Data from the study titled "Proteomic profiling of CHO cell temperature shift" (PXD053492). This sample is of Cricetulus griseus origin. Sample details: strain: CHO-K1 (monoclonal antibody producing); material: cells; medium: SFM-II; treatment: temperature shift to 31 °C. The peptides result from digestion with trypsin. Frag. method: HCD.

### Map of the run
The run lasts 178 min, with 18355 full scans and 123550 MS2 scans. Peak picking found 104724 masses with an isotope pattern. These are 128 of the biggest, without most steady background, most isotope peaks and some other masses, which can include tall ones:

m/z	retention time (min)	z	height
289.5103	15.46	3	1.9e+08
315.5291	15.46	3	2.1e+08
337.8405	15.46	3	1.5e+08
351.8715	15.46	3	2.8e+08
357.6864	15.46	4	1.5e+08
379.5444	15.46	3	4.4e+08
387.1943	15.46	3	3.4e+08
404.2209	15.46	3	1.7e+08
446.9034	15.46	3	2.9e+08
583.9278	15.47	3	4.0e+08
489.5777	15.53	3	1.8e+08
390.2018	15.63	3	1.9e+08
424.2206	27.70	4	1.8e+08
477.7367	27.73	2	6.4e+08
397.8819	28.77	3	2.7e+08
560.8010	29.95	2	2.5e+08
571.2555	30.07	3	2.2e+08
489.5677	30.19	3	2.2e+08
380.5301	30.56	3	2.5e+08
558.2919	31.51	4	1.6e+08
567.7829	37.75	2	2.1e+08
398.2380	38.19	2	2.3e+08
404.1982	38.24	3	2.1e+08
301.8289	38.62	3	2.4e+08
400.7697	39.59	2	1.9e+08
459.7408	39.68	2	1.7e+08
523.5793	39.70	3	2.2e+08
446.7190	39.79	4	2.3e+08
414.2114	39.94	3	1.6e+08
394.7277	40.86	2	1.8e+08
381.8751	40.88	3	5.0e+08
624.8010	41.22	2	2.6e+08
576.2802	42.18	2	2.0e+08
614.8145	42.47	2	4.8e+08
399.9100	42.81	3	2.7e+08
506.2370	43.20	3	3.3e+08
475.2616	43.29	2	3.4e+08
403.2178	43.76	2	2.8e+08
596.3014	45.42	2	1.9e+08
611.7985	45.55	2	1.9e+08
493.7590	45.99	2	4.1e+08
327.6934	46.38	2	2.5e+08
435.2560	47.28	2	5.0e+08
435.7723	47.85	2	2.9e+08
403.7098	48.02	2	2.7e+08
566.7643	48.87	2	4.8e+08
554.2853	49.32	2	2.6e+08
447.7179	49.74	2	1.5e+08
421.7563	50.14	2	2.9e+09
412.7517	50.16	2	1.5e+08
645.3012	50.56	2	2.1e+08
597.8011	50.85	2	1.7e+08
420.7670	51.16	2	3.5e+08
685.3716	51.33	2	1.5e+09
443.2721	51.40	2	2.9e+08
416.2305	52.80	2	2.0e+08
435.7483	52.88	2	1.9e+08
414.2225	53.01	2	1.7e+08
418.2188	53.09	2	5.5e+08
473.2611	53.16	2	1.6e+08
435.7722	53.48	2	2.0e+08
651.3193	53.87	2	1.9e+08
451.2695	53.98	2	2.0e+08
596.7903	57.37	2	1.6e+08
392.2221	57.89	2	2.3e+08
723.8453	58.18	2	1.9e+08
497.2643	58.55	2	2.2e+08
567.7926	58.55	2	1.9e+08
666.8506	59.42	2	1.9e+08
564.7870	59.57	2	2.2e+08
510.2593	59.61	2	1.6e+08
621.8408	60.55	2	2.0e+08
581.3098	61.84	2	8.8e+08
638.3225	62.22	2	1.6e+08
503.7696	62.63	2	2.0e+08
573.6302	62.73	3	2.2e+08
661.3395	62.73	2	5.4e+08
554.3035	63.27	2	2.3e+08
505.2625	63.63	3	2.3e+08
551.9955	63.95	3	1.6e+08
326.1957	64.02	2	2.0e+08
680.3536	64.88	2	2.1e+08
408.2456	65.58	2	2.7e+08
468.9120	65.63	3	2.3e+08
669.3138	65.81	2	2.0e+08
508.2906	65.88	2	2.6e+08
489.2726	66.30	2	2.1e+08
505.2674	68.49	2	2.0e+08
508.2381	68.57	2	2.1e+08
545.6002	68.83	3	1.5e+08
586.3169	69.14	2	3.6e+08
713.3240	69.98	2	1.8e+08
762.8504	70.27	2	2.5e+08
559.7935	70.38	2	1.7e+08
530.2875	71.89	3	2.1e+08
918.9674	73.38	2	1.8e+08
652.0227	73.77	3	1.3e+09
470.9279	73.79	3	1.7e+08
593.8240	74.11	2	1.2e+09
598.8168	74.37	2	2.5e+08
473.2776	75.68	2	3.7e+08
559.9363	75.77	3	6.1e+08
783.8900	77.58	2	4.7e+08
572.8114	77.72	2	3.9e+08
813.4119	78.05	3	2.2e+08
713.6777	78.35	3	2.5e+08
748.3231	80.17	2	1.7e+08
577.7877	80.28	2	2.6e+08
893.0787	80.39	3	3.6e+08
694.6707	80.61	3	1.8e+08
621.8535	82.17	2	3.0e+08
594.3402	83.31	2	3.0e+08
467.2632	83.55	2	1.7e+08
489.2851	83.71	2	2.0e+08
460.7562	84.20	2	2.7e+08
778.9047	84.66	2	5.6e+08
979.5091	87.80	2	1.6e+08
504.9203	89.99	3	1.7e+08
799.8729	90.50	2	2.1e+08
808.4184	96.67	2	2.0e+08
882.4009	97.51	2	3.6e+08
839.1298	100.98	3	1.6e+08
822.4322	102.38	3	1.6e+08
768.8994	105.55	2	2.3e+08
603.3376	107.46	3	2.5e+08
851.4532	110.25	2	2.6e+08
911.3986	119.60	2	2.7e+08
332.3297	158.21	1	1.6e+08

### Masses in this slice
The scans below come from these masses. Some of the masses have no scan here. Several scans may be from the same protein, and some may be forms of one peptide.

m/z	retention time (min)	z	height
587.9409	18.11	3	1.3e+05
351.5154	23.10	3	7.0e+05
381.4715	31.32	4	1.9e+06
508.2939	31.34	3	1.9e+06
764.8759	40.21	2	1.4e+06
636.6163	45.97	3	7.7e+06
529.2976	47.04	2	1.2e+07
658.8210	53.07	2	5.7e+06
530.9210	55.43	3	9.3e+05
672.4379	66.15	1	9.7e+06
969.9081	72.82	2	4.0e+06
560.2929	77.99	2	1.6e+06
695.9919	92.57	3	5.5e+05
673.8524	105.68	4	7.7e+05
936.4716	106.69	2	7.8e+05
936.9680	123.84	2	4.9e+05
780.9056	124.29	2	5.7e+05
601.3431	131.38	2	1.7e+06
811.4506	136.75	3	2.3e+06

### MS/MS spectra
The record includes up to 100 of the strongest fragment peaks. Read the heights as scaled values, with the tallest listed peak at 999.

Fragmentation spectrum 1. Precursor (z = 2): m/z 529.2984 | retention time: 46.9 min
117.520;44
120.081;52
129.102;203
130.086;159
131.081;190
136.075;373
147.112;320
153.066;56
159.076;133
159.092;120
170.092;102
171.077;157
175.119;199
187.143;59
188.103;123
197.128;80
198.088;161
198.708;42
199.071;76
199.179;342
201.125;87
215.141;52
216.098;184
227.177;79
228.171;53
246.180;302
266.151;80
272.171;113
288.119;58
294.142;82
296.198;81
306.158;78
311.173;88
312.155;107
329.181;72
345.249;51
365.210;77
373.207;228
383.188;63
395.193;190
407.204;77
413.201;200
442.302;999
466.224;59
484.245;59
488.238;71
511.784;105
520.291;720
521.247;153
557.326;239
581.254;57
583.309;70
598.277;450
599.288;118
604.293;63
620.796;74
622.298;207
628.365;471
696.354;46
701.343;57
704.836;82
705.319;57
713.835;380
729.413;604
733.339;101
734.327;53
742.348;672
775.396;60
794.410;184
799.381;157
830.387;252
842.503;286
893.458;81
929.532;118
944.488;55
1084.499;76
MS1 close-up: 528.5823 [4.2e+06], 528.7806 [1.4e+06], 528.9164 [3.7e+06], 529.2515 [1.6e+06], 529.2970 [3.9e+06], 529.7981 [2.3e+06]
Assigned peaks:
m/z 129.102: y1-H2O
m/z 130.086: y1-NH3
m/z 147.112: y1
m/z 188.103: a2
m/z 197.128: int(PV)
m/z 198.088: b2-H2O
m/z 199.071: b2-NH3
m/z 216.098: b2
m/z 228.171: y2-H2O
m/z 246.180: y2
m/z 288.119: int(TAD)
m/z 296.198: int(PVV)
m/z 311.173: b3-H2O
m/z 312.155: b3-NH3
m/z 329.181: b3
m/z 345.249: y3
m/z 365.210: y7++
m/z 373.207: int(SLTA)
m/z 413.201: b4-NH3
m/z 442.302: y4
m/z 484.245: b5-NH3
m/z 520.291: parent-H2O++
m/z 557.326: y5
m/z 598.277: b6-H2O
m/z 628.365: y6
m/z 729.413: y7
m/z 794.410: b8-H2O
m/z 842.503: y8
m/z 929.532: y9
Putative peptide: QSLTADPVVK (prob. 99%)

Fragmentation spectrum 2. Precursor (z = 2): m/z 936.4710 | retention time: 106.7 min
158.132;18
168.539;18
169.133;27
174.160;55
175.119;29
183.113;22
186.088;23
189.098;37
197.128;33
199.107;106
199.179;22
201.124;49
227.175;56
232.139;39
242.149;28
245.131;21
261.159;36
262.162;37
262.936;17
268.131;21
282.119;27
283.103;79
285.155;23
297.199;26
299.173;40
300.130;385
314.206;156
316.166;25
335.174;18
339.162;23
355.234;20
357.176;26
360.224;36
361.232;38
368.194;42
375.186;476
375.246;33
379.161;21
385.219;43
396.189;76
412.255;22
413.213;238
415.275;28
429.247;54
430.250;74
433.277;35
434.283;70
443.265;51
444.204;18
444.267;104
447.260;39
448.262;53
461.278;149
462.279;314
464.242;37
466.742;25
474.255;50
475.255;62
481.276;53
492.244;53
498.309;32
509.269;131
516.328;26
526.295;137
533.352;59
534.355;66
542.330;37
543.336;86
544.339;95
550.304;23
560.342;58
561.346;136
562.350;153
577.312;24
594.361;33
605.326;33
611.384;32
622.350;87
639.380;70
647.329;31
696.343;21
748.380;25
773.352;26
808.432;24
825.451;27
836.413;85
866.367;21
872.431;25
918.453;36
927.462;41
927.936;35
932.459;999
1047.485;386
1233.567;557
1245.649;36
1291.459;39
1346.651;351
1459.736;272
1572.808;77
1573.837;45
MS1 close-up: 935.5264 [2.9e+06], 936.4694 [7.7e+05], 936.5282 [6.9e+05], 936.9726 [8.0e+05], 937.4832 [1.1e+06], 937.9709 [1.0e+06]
Assigned peaks:
m/z 175.119: y1
m/z 186.088: int(GQ)
m/z 199.179: int(IL-CO)
m/z 227.175: int(IL)
m/z 232.139: y2
m/z 242.149: int(QI)
m/z 282.119: b3-H2O
m/z 283.103: b3-NH3
m/z 285.155: int(QVG)
m/z 299.173: int(GQI)
m/z 300.130: b3
m/z 355.234: int(QIL)
m/z 385.219: a4
m/z 396.189: b4-NH3
m/z 412.255: int(GQIL)
m/z 413.213: b4
m/z 509.269: b5-NH3
m/z 526.295: b5
m/z 611.384: a6
m/z 622.350: b6-NH3
m/z 639.380: b6
m/z 647.329: y6
m/z 748.380: y7
m/z 808.432: b7-NH3
m/z 825.451: b7
m/z 927.462: parent-H2O++
m/z 932.459: y9
m/z 1047.485: y10
m/z 1233.567: y11
m/z 1346.651: y12
m/z 1459.736: y13
m/z 1572.808: y14
Putative peptide: NGQILLWDPSTGMQVGR (prob. 99%)

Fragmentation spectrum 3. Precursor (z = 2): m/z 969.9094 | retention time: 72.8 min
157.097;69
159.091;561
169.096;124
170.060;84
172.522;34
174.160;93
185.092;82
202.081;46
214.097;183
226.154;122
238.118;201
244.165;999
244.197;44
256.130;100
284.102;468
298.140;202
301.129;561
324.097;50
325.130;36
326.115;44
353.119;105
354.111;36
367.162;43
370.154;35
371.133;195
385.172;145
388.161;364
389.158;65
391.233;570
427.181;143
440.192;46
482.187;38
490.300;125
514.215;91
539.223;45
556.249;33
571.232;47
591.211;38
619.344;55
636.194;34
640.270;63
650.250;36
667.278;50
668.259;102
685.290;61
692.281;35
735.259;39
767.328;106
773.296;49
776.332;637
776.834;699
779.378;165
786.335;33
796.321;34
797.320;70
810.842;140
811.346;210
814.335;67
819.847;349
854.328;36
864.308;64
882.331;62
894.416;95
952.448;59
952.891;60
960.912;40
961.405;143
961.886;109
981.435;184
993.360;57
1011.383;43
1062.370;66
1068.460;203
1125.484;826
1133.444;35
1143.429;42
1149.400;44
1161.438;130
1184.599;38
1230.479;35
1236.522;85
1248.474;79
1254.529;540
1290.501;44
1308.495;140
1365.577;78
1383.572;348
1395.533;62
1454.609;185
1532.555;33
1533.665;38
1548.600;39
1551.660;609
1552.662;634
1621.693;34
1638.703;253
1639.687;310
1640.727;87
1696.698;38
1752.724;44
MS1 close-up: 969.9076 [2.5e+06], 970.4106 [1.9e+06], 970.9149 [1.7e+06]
Assigned peaks:
m/z 157.097: int(SP-CO)
m/z 159.091: immonium W
m/z 169.096: int(PA)
m/z 185.092: int(SP)
m/z 202.081: int(NS)
m/z 226.154: y2-H2O
m/z 238.118: int(SPA-H2O)
m/z 244.165: y2
m/z 256.130: int(SPA)
m/z 284.102: b2-NH3
m/z 298.140: int(PAE)
m/z 301.129: b2
m/z 370.154: b3-H2O
m/z 371.133: b3-NH3
m/z 385.172: int(SPAE)
m/z 388.161: b3
m/z 391.233: y3
m/z 427.181: int(PAEE)
m/z 490.300: y4
m/z 539.223: b5-NH3
m/z 556.249: b5
m/z 571.232: int(PAEEGS)
m/z 619.344: y5
m/z 667.278: b6-H2O
m/z 668.259: b6-NH3
m/z 685.290: b6
m/z 692.281: y12++
m/z 767.328: y14-H2O++
m/z 776.332: y14++
m/z 776.834: y14++ iso1
m/z 779.378: y6
m/z 786.335: a7
m/z 796.321: b7-H2O
m/z 810.842: y15-H2O++
m/z 811.346: y15-H2O++ iso1
m/z 814.335: b7
m/z 819.847: y15++
m/z 854.328: b8-NH3
m/z 960.912: parent-H2O++
m/z 961.405: parent-NH3++
m/z 981.435: y8
m/z 1068.460: y9
m/z 1125.484: y10
m/z 1143.429: b11-NH3
m/z 1236.522: y11-H2O
m/z 1254.529: y11
m/z 1383.572: y12
m/z 1454.609: y13
m/z 1548.600: b14
m/z 1551.660: y14
m/z 1552.662: y14 iso1
m/z 1638.703: y15
m/z 1752.724: y16
Putative peptide: WNSPAEEGSSDC[Carbamidomethyl]EVFPK (prob. 99%)

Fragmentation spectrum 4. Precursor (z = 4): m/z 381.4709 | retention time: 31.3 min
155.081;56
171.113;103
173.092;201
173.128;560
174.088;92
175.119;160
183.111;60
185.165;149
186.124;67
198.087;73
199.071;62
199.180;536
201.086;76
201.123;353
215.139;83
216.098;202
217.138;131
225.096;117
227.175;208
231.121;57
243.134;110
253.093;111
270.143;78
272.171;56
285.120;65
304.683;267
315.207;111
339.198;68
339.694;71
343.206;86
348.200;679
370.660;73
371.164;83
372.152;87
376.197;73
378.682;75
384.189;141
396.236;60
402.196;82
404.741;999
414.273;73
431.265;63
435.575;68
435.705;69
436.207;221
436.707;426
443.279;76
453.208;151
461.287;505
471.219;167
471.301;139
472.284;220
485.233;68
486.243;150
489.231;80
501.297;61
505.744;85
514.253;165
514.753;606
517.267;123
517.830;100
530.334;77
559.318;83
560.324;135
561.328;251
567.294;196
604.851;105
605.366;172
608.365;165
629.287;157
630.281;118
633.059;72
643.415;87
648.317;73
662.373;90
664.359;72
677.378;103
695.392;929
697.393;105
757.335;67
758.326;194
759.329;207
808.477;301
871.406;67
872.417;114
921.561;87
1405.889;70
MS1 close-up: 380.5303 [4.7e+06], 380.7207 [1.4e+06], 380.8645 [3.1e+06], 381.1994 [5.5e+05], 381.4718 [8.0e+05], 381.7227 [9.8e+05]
Assigned peaks:
m/z 173.128: a2
m/z 183.111: b2-H2O
m/z 198.087: int(TN-H2O)
m/z 199.180: int(II-CO)
m/z 201.123: b2
m/z 216.098: int(TN)
m/z 225.096: int(SH)
m/z 227.175: int(II)
m/z 304.683: y5++
m/z 315.207: y3
m/z 339.198: y6-H2O++
m/z 339.694: y6-NH3++
m/z 348.200: y6++
m/z 384.189: b4-H2O
m/z 396.236: y7-NH3++
m/z 402.196: b4
m/z 404.741: y7++
m/z 461.287: y8++
m/z 471.219: b5-H2O
m/z 471.301: y4
m/z 489.231: b5
m/z 517.830: y9++
m/z 604.851: b11++
m/z 608.365: y5
m/z 677.378: y6-H2O
m/z 695.392: y6
m/z 697.393: b7-H2O
m/z 808.477: y7
m/z 921.561: y8
Putative peptide: VTNSSIIISHRPAK (prob. 99%)

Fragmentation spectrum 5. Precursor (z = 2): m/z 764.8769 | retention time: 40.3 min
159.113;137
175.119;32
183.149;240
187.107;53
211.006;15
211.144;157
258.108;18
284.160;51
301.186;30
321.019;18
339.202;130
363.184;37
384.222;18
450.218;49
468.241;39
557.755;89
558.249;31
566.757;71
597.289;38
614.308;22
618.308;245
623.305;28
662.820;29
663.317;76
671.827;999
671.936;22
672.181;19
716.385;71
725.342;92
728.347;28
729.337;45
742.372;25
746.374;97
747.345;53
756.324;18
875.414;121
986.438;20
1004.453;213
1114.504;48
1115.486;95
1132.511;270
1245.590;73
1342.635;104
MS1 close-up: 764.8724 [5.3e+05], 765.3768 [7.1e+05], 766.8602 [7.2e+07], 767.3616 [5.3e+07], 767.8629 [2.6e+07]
Assigned peaks:
m/z 159.113: a2
m/z 183.149: int(PI-CO)
m/z 187.107: b2
m/z 211.144: int(PI)
m/z 258.108: int(QE)
m/z 284.160: b3
m/z 339.202: int(PIQ)
m/z 363.184: y3
m/z 450.218: y4
m/z 468.241: int(PIQE)
m/z 557.755: y10-H2O++
m/z 558.249: y10-NH3++
m/z 566.757: y10++
m/z 597.289: int(PIQEE)
m/z 618.308: y6
m/z 623.305: y11++
m/z 662.820: y12-H2O++
m/z 663.317: y12-NH3++
m/z 671.827: y12++
m/z 725.342: int(PIQEEQ)
m/z 728.347: y7-H2O
m/z 729.337: y7-NH3
m/z 746.374: y7
m/z 875.414: y8
m/z 986.438: y9-H2O
m/z 1004.453: y9
m/z 1114.504: y10-H2O
m/z 1115.486: y10-NH3
m/z 1132.511: y10
m/z 1245.590: y11
m/z 1342.635: y12
Putative peptide: SVPIQEEQPASSEK (prob. 99%)

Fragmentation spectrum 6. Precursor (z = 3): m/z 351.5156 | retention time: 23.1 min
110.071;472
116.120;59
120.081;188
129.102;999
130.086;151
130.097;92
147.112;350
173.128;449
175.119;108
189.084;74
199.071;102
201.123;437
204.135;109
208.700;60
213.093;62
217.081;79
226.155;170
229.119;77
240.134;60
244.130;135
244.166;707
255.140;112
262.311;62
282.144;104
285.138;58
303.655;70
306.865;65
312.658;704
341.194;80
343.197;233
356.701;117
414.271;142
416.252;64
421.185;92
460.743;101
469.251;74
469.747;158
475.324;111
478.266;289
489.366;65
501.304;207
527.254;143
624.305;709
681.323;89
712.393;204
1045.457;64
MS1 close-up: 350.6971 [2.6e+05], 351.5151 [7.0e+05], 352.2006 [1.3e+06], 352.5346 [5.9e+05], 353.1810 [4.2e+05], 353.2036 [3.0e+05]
Assigned peaks:
m/z 110.071: immonium H
m/z 129.102: y1-H2O
m/z 130.086: y1-NH3
m/z 147.112: y1
m/z 201.123: a2
m/z 204.135: y2
m/z 229.119: b2
m/z 303.655: y6-H2O++
m/z 312.658: y6++
m/z 341.194: y3
m/z 421.185: int(PGEH)
m/z 527.254: y5
m/z 624.305: y6
Putative peptide: VESLPGEHGK (prob. 99%)
Likely interfering peptide: VKDPNSGLPK (3+, m/z 352.20): y2 244.166, b3 343.197, y4 414.271, y5 501.304, y7 712.393

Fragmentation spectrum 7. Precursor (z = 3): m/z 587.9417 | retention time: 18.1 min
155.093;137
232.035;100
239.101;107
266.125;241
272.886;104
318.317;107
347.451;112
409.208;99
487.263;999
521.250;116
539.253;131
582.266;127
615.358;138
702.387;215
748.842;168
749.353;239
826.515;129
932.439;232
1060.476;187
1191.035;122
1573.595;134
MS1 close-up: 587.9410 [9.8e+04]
Assigned peaks:
m/z 266.125: b2
m/z 409.208: y7++
m/z 487.263: y4
m/z 521.250: b5-H2O
m/z 539.253: b5
m/z 582.266: parent-NH3+++
m/z 615.358: y5
m/z 702.387: y6
m/z 748.842: y13++
m/z 932.439: y8
Putative peptide: HQSVSYQDDSKPSQR (prob. 99%)

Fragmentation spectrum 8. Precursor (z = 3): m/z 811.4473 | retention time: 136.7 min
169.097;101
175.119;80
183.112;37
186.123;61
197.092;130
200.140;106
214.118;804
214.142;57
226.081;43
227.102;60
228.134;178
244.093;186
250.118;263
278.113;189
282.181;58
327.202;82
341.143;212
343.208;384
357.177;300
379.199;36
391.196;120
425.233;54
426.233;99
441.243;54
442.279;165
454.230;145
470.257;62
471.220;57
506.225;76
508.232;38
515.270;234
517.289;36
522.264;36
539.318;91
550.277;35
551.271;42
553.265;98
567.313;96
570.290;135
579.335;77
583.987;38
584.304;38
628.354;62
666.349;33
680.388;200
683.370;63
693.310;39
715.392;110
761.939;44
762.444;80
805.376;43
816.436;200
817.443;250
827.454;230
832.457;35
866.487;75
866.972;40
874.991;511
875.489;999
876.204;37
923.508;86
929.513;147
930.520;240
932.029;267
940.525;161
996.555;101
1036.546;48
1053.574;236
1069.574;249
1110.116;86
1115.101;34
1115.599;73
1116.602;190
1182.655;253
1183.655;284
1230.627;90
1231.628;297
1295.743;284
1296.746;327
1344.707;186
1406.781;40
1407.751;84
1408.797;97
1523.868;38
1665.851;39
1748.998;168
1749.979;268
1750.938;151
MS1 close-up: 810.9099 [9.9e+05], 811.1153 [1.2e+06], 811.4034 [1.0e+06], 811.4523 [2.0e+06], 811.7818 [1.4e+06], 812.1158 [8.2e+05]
Assigned peaks:
m/z 169.097: int(PA)
m/z 175.119: y1
m/z 186.123: a2
m/z 197.092: b2-NH3
m/z 200.140: int(NI-CO)
m/z 214.118: b2
m/z 226.081: int(NE-H2O)
m/z 227.102: int(PE)
m/z 228.134: int(NI)
m/z 244.093: int(NE)
m/z 327.202: b3
m/z 343.208: y3
m/z 357.177: int(INE)
m/z 441.243: b4
m/z 442.279: y4
m/z 454.230: int(NELP)
m/z 471.220: int(NINE)
m/z 553.265: b5-NH3
m/z 570.290: b5
m/z 579.335: y5
m/z 666.349: b6-NH3
m/z 680.388: y6
m/z 683.370: b6
m/z 762.444: y13++
m/z 827.454: y7
m/z 866.487: y15-H2O++
m/z 866.972: y15-NH3++
m/z 875.489: y15++
m/z 923.508: y8-NH3
m/z 932.029: y16++
m/z 940.525: y8
m/z 996.555: y17++
m/z 1036.546: b18-H2O++
m/z 1053.574: y18++
m/z 1069.574: y9
m/z 1110.116: y19++
m/z 1182.655: y10
m/z 1183.655: y10 iso1
m/z 1295.743: y11
m/z 1296.746: y11 iso1
m/z 1523.868: y13
m/z 1749.979: y15
Putative peptide: VNINELPEN[Deamidated]ILLELFTHVPAR (prob. 90%)

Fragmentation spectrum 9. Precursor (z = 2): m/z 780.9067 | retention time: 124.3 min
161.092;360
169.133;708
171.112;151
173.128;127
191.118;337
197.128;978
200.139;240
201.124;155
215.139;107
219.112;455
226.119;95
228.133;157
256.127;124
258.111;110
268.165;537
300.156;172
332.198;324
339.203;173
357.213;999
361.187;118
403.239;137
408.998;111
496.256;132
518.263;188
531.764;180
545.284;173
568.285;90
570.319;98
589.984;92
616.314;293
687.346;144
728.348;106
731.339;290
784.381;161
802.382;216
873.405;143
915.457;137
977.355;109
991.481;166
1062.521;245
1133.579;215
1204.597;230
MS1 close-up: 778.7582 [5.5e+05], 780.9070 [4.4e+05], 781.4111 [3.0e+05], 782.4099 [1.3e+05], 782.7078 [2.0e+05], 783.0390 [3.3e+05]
Assigned peaks:
m/z 161.092: y2
m/z 191.118: a2
m/z 219.112: b2
m/z 256.127: int(PSA)
m/z 268.165: int(APV)
m/z 300.156: int(LAD)
m/z 332.198: b3
m/z 339.203: y4-H2O
m/z 357.213: y4
m/z 361.187: int(AFAA)
m/z 403.239: b4
m/z 518.263: b5
m/z 570.319: y7
m/z 991.481: b10
m/z 1062.521: b11
m/z 1133.579: b12
m/z 1204.597: b13
Putative peptide: AFLADPSAFAAAAPVAA (prob. 99%)

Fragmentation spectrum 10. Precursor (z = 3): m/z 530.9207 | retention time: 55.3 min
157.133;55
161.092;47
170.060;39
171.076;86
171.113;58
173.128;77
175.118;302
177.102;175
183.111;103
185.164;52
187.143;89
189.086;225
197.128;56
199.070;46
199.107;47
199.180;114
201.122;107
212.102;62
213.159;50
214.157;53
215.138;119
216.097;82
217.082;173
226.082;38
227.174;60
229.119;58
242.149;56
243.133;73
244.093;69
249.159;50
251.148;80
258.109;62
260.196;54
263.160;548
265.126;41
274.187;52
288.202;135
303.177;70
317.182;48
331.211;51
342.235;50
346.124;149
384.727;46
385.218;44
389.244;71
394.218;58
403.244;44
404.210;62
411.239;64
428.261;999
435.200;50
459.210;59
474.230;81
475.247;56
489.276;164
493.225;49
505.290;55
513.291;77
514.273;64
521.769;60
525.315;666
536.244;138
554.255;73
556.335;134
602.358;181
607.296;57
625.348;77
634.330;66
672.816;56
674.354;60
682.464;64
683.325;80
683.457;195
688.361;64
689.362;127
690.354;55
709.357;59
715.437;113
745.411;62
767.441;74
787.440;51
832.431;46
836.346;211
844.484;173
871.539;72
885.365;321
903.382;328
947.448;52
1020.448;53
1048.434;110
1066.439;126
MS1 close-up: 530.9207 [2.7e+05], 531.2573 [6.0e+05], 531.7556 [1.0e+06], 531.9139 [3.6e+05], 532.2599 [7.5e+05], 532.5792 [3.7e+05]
Assigned peaks:
m/z 175.118: y1
m/z 201.122: a2
m/z 229.119: b2
m/z 263.160: y5++
m/z 274.187: y2
m/z 331.211: y3
m/z 411.239: y4-NH3
m/z 428.261: y4
m/z 435.200: b4-H2O
m/z 525.315: y5
m/z 536.244: b5-H2O
m/z 554.255: b5
m/z 672.816: y12-H2O++
m/z 885.365: b8-H2O
m/z 903.382: b8
m/z 1048.434: b9-H2O
m/z 1066.439: b9
Putative peptide: EVSHTFSDYPPGVR (prob. 99%)

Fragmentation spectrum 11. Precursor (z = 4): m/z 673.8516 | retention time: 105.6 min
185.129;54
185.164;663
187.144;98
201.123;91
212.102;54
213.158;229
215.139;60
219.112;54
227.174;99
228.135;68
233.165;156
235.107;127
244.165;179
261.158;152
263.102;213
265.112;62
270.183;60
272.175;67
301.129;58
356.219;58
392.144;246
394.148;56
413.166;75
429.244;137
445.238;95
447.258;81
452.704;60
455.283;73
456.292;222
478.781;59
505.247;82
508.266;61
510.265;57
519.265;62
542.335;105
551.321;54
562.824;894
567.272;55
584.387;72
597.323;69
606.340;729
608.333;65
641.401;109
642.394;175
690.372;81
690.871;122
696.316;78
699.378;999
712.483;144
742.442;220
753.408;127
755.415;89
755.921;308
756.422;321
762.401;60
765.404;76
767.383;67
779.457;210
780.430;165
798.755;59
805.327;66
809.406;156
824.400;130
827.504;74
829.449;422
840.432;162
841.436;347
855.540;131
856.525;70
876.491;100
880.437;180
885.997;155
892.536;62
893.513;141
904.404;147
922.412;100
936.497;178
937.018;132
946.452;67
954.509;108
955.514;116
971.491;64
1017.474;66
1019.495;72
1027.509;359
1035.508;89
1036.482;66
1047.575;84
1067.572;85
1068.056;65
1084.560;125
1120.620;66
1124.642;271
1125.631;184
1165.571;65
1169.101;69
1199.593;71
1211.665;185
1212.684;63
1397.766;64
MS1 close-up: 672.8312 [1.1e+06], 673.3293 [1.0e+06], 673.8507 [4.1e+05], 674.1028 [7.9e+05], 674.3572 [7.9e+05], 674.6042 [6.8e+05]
Assigned peaks:
m/z 185.129: int(LA)
m/z 185.164: a2
m/z 187.144: int(TL-CO)
m/z 213.158: b2
m/z 215.139: int(TL)
m/z 233.165: int(LF-CO)
m/z 235.107: int(DF-CO)
m/z 261.158: int(LF)
m/z 263.102: int(DF)
m/z 413.166: int(PAED)
m/z 456.292: y4
m/z 478.781: y8++
m/z 562.824: y10++
m/z 584.387: y5
m/z 606.340: y11++
m/z 690.372: y12-H2O++
m/z 690.871: y12-NH3++
m/z 699.378: y12++
m/z 712.483: y6
m/z 755.921: y13++
m/z 756.422: y13++ iso1
m/z 827.504: y7
m/z 829.449: y14++
m/z 885.997: y15++
m/z 904.404: b9-H2O
m/z 922.412: b9
m/z 1017.474: b10-H2O
m/z 1035.508: b10
m/z 1067.572: y18++
m/z 1124.642: y10
m/z 1211.665: y11
m/z 1397.766: y12
Putative peptide: LVSGSDDFTLFLWSPAEDKKPLAR (prob. 99%)

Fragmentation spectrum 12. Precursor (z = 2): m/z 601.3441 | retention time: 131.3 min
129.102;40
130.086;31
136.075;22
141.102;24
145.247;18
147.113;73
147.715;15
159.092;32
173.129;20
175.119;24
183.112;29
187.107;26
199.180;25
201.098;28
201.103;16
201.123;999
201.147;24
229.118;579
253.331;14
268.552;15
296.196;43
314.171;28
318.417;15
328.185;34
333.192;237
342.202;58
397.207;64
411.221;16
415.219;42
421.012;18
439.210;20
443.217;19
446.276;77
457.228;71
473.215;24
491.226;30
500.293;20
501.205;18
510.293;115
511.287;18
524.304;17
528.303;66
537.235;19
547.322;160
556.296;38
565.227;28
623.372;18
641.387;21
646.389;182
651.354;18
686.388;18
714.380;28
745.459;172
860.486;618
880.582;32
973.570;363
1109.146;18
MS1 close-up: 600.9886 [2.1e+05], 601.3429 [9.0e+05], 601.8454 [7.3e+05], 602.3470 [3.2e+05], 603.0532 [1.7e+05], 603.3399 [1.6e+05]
Assigned peaks:
m/z 129.102: y1-H2O
m/z 130.086: y1-NH3
m/z 147.113: y1
m/z 159.092: immonium W
m/z 201.123: a2
m/z 229.118: b2
m/z 314.171: int(DVV)
m/z 328.185: int(IDV)
m/z 333.192: y2
m/z 342.202: b3
m/z 415.219: int(DVVT)
m/z 446.276: y3
m/z 457.228: b4
m/z 528.303: a5
m/z 547.322: y4
m/z 556.296: b5
m/z 646.389: y5
m/z 745.459: y6
m/z 860.486: y7
m/z 973.570: y8
Putative peptide: DLIDVVTLWK (prob. 99%)

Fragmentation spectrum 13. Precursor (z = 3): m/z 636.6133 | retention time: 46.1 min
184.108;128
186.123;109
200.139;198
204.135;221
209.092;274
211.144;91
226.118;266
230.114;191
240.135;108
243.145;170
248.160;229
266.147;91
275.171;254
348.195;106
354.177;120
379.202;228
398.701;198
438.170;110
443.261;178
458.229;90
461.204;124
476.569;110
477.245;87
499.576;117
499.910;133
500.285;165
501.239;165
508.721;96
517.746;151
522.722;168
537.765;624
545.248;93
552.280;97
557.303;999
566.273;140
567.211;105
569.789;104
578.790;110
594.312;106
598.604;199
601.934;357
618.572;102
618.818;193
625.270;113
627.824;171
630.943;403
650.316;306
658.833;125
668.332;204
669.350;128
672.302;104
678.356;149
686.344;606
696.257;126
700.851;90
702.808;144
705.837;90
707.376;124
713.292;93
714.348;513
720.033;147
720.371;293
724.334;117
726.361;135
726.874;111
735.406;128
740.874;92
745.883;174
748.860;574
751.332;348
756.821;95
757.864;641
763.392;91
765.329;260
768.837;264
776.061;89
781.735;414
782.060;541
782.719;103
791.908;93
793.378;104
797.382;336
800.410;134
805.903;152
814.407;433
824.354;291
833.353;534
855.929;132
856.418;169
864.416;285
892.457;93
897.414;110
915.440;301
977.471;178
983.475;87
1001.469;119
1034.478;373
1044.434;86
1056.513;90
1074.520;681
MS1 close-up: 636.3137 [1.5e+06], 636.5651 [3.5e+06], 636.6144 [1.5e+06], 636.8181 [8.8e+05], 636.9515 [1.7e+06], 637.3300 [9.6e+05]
Assigned peaks:
m/z 226.118: b2-NH3
m/z 243.145: b2
m/z 248.160: y2
m/z 354.177: b3-H2O
m/z 379.202: y3
m/z 501.239: y9++
m/z 522.722: b8++
m/z 598.604: y15+++
m/z 630.943: parent-NH3+++
m/z 672.302: b11++
m/z 702.808: y12-NH3++
m/z 751.332: y7
m/z 756.821: b13-NH3++
m/z 765.329: b13++
m/z 768.837: y13++
m/z 824.354: y14-H2O++
m/z 833.353: y14++
m/z 864.416: y8
m/z 897.414: y15++
m/z 983.475: y9-H2O
m/z 1001.469: y9
m/z 1044.434: b8
Putative peptide: NKEDQYEHLDAADMTK (prob. 90%)
Likely interfering peptide: NEGHEEKPLPPAQSLTQEGGPAAGK (4+, m/z 636.31): y2 204.135, y3 275.171, b4 438.170, y5 443.261, y6 500.285, y7 557.303, b5 567.211, y8 686.344, b6 696.257, y9 814.407

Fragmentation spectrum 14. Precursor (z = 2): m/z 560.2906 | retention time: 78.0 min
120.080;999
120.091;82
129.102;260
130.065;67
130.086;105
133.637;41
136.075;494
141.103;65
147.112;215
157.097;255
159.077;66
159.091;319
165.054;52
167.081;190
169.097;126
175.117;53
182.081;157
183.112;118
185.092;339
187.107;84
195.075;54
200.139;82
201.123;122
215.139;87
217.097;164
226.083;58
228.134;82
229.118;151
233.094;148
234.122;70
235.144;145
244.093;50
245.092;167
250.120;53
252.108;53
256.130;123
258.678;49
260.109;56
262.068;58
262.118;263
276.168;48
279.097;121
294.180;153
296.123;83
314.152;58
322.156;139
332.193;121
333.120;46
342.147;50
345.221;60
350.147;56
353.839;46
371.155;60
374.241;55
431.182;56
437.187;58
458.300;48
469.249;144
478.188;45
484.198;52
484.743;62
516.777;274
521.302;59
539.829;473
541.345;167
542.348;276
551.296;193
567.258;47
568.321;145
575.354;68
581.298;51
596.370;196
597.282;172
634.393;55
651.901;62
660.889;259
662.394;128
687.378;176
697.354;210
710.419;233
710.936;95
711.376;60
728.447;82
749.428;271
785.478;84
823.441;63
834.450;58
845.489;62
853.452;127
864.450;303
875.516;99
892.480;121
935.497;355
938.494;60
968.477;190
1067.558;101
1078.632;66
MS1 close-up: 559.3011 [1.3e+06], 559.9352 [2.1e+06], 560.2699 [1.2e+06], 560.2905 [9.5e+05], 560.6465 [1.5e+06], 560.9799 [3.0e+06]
Assigned peaks:
m/z 120.080: immonium F
m/z 157.097: a2
m/z 167.081: b2-H2O
m/z 175.117: y1
m/z 185.092: b2
m/z 228.134: a3
m/z 256.130: b3
m/z 345.221: y3
m/z 371.155: b4
m/z 458.300: y4
m/z 516.777: y10++
m/z 551.296: parent-H2O++
m/z 662.394: y6
m/z 749.428: y7
m/z 864.450: y8
m/z 935.497: y9
Putative peptide: SPADSGFLGLR (prob. 99%)

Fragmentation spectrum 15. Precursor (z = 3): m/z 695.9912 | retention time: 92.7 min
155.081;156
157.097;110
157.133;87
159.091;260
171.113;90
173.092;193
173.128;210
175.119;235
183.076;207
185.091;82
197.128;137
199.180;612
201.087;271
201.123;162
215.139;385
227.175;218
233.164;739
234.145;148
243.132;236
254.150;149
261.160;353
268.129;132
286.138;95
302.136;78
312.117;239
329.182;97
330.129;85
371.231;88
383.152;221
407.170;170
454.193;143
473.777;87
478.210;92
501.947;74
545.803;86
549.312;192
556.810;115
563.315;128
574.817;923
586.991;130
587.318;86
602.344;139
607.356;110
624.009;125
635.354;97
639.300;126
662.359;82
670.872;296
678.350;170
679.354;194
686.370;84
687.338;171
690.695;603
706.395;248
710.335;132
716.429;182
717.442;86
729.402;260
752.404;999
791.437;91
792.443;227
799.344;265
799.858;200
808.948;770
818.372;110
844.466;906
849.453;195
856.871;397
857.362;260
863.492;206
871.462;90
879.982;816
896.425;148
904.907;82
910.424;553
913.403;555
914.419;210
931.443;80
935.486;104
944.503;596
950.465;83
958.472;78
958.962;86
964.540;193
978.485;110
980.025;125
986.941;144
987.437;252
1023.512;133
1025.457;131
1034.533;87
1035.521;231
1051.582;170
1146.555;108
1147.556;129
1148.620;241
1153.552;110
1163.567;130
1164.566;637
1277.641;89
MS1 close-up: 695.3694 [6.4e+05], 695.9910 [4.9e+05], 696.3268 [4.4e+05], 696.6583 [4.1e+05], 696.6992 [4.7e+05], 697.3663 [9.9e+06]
Assigned peaks:
m/z 159.091: immonium W
m/z 173.092: y3-H2O++
m/z 233.164: a2
m/z 234.145: y2
m/z 261.160: b2
m/z 639.300: y5
m/z 710.335: y6
m/z 799.344: y13++
m/z 856.871: y14++
m/z 896.425: y7
m/z 904.907: y15-NH3++
m/z 913.403: y15++
m/z 986.941: y16++
m/z 987.437: y16++ iso1
m/z 1025.457: y8
m/z 1153.552: y9
Putative peptide: LFLDGEEEKEWAFEESK (prob. 99%)

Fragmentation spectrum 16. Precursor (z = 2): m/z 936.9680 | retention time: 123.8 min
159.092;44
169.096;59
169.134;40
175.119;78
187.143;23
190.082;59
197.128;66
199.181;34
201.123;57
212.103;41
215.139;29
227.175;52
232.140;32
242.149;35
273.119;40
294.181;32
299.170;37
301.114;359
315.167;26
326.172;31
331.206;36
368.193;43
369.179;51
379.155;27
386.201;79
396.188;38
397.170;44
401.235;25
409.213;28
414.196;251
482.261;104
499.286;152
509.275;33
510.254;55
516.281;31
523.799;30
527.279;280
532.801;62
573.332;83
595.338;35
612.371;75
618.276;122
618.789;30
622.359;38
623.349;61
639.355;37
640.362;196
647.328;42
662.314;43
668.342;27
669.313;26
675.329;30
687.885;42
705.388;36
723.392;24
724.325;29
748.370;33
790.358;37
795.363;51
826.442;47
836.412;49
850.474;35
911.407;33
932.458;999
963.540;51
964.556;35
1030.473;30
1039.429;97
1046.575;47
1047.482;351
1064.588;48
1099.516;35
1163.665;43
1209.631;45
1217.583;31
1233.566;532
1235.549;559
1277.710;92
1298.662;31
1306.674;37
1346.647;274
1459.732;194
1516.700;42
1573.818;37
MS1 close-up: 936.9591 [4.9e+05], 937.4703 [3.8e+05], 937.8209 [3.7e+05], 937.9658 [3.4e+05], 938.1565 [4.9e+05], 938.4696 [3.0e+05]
Compared with scan 2, this peptide measures about 0.99 Da heavier. Shared peaks include that scan's y2, y6, y7, y9, y10, y11, y12 and y13. Shifted by that mass: that scan's b4 to 414.196, b5 to 527.279, b6 to 640.362, b7 to 826.442.
Assigned peaks:
m/z 159.092: immonium W
m/z 175.119: y1
m/z 199.181: int(IL-CO)
m/z 227.175: int(IL)
m/z 232.140: y2
m/z 242.149: int(QI)
m/z 273.119: a3
m/z 299.170: int(GQI)
m/z 301.114: b3
m/z 331.206: y3
m/z 386.201: a4
m/z 396.188: b4-H2O
m/z 397.170: b4-NH3
m/z 414.196: b4
m/z 499.286: a5
m/z 509.275: b5-H2O
m/z 510.254: b5-NH3
m/z 527.279: b5
m/z 612.371: a6
m/z 622.359: b6-H2O
m/z 640.362: b6
m/z 647.328: y6
m/z 748.370: y7
m/z 826.442: b7
m/z 932.458: y9
m/z 1047.482: y10
m/z 1233.566: y11
m/z 1346.647: y12
m/z 1459.732: y13
Putative peptide: N[Deamidated]GQILLWDPSTGMQVGR (prob. 80%); or NGQ[Deamidated]ILLWDPSTGMQVGR (prob. 15%)
Positional isomers that this scan does not fully resolve.

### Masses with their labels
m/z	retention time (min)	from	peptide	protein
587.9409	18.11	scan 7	HQSVSYQDDSKPSQR	Aasdhppt
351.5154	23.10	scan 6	VESLPGEHGK	F-box protein 6 (A0A3L7IA03)
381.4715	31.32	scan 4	VTNSSIIISHRPAK	F-box protein 6 (A0A3L7IA03)
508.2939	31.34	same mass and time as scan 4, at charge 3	VTNSSIIISHRPAK	F-box protein 6 (A0A3L7IA03)
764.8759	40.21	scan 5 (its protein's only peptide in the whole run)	SVPIQEEQPASSEK	Spats2 (rests on one peptide)
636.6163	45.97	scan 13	NKEDQYEHLDAADMTK	Hspa4
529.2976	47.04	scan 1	QSLTADPVVK	Hspa4
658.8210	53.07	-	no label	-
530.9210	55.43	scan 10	EVSHTFSDYPPGVR	F-box protein 6 (A0A3L7IA03)
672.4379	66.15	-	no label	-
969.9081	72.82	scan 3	WNSPAEEGSSDC[Carbamidomethyl]EVFPK	Hspa4
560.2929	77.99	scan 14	SPADSGFLGLR	Ribosome biogenesis protein NOP53 (A0A8C2MJ92)
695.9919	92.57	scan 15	LFLDGEEEKEWAFEESK	Aasdhppt
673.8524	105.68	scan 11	LVSGSDDFTLFLWSPAEDKKPLAR	Nle1
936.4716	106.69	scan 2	NGQILLWDPSTGMQVGR	Nle1
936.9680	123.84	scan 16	N[Deamidated]GQILLWDPSTGMQVGR (site uncertain)	Nle1
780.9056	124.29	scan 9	AFLADPSAFAAAAPVAA	Translational activator GCN1-like protein (A0A061I4X0)
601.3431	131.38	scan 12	DLIDVVTLWK	F-box protein 6 (A0A3L7IA03)
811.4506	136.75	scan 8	VNINELPEN[Deamidated]ILLELFTHVPAR	F-box protein 6 (A0A3L7IA03)

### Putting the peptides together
- Scans 1, 3 and 13: 3 peptides of Heat shock 70 kDa protein 4 (Hspa4, A0A9J7JVZ4). These scans cover residues 406-422, 718-733 and 755-764 of its 840 residues.
- Scans 2, 11 and 16: 2 peptides of Notchless protein homolog 1 (Nle1, A0A8C2LPZ9). These scans cover residues 177-193 and 344-367 of its 485 residues.
- Scans 4, 6, 8, 10 and 12: 5 peptides of F-box protein 6 (A0A3L7IA03). These scans cover residues 2-22, 37-46, 104-113, 206-219 and 241-254 of its 285 residues.
- Scans 7 and 15: 2 peptides of L-aminoadipate-semialdehyde dehydrogenase-phosphopantetheinyl transferase (Aasdhppt, G3HPN1). These scans cover residues 237-253 and 272-286 of its 328 residues.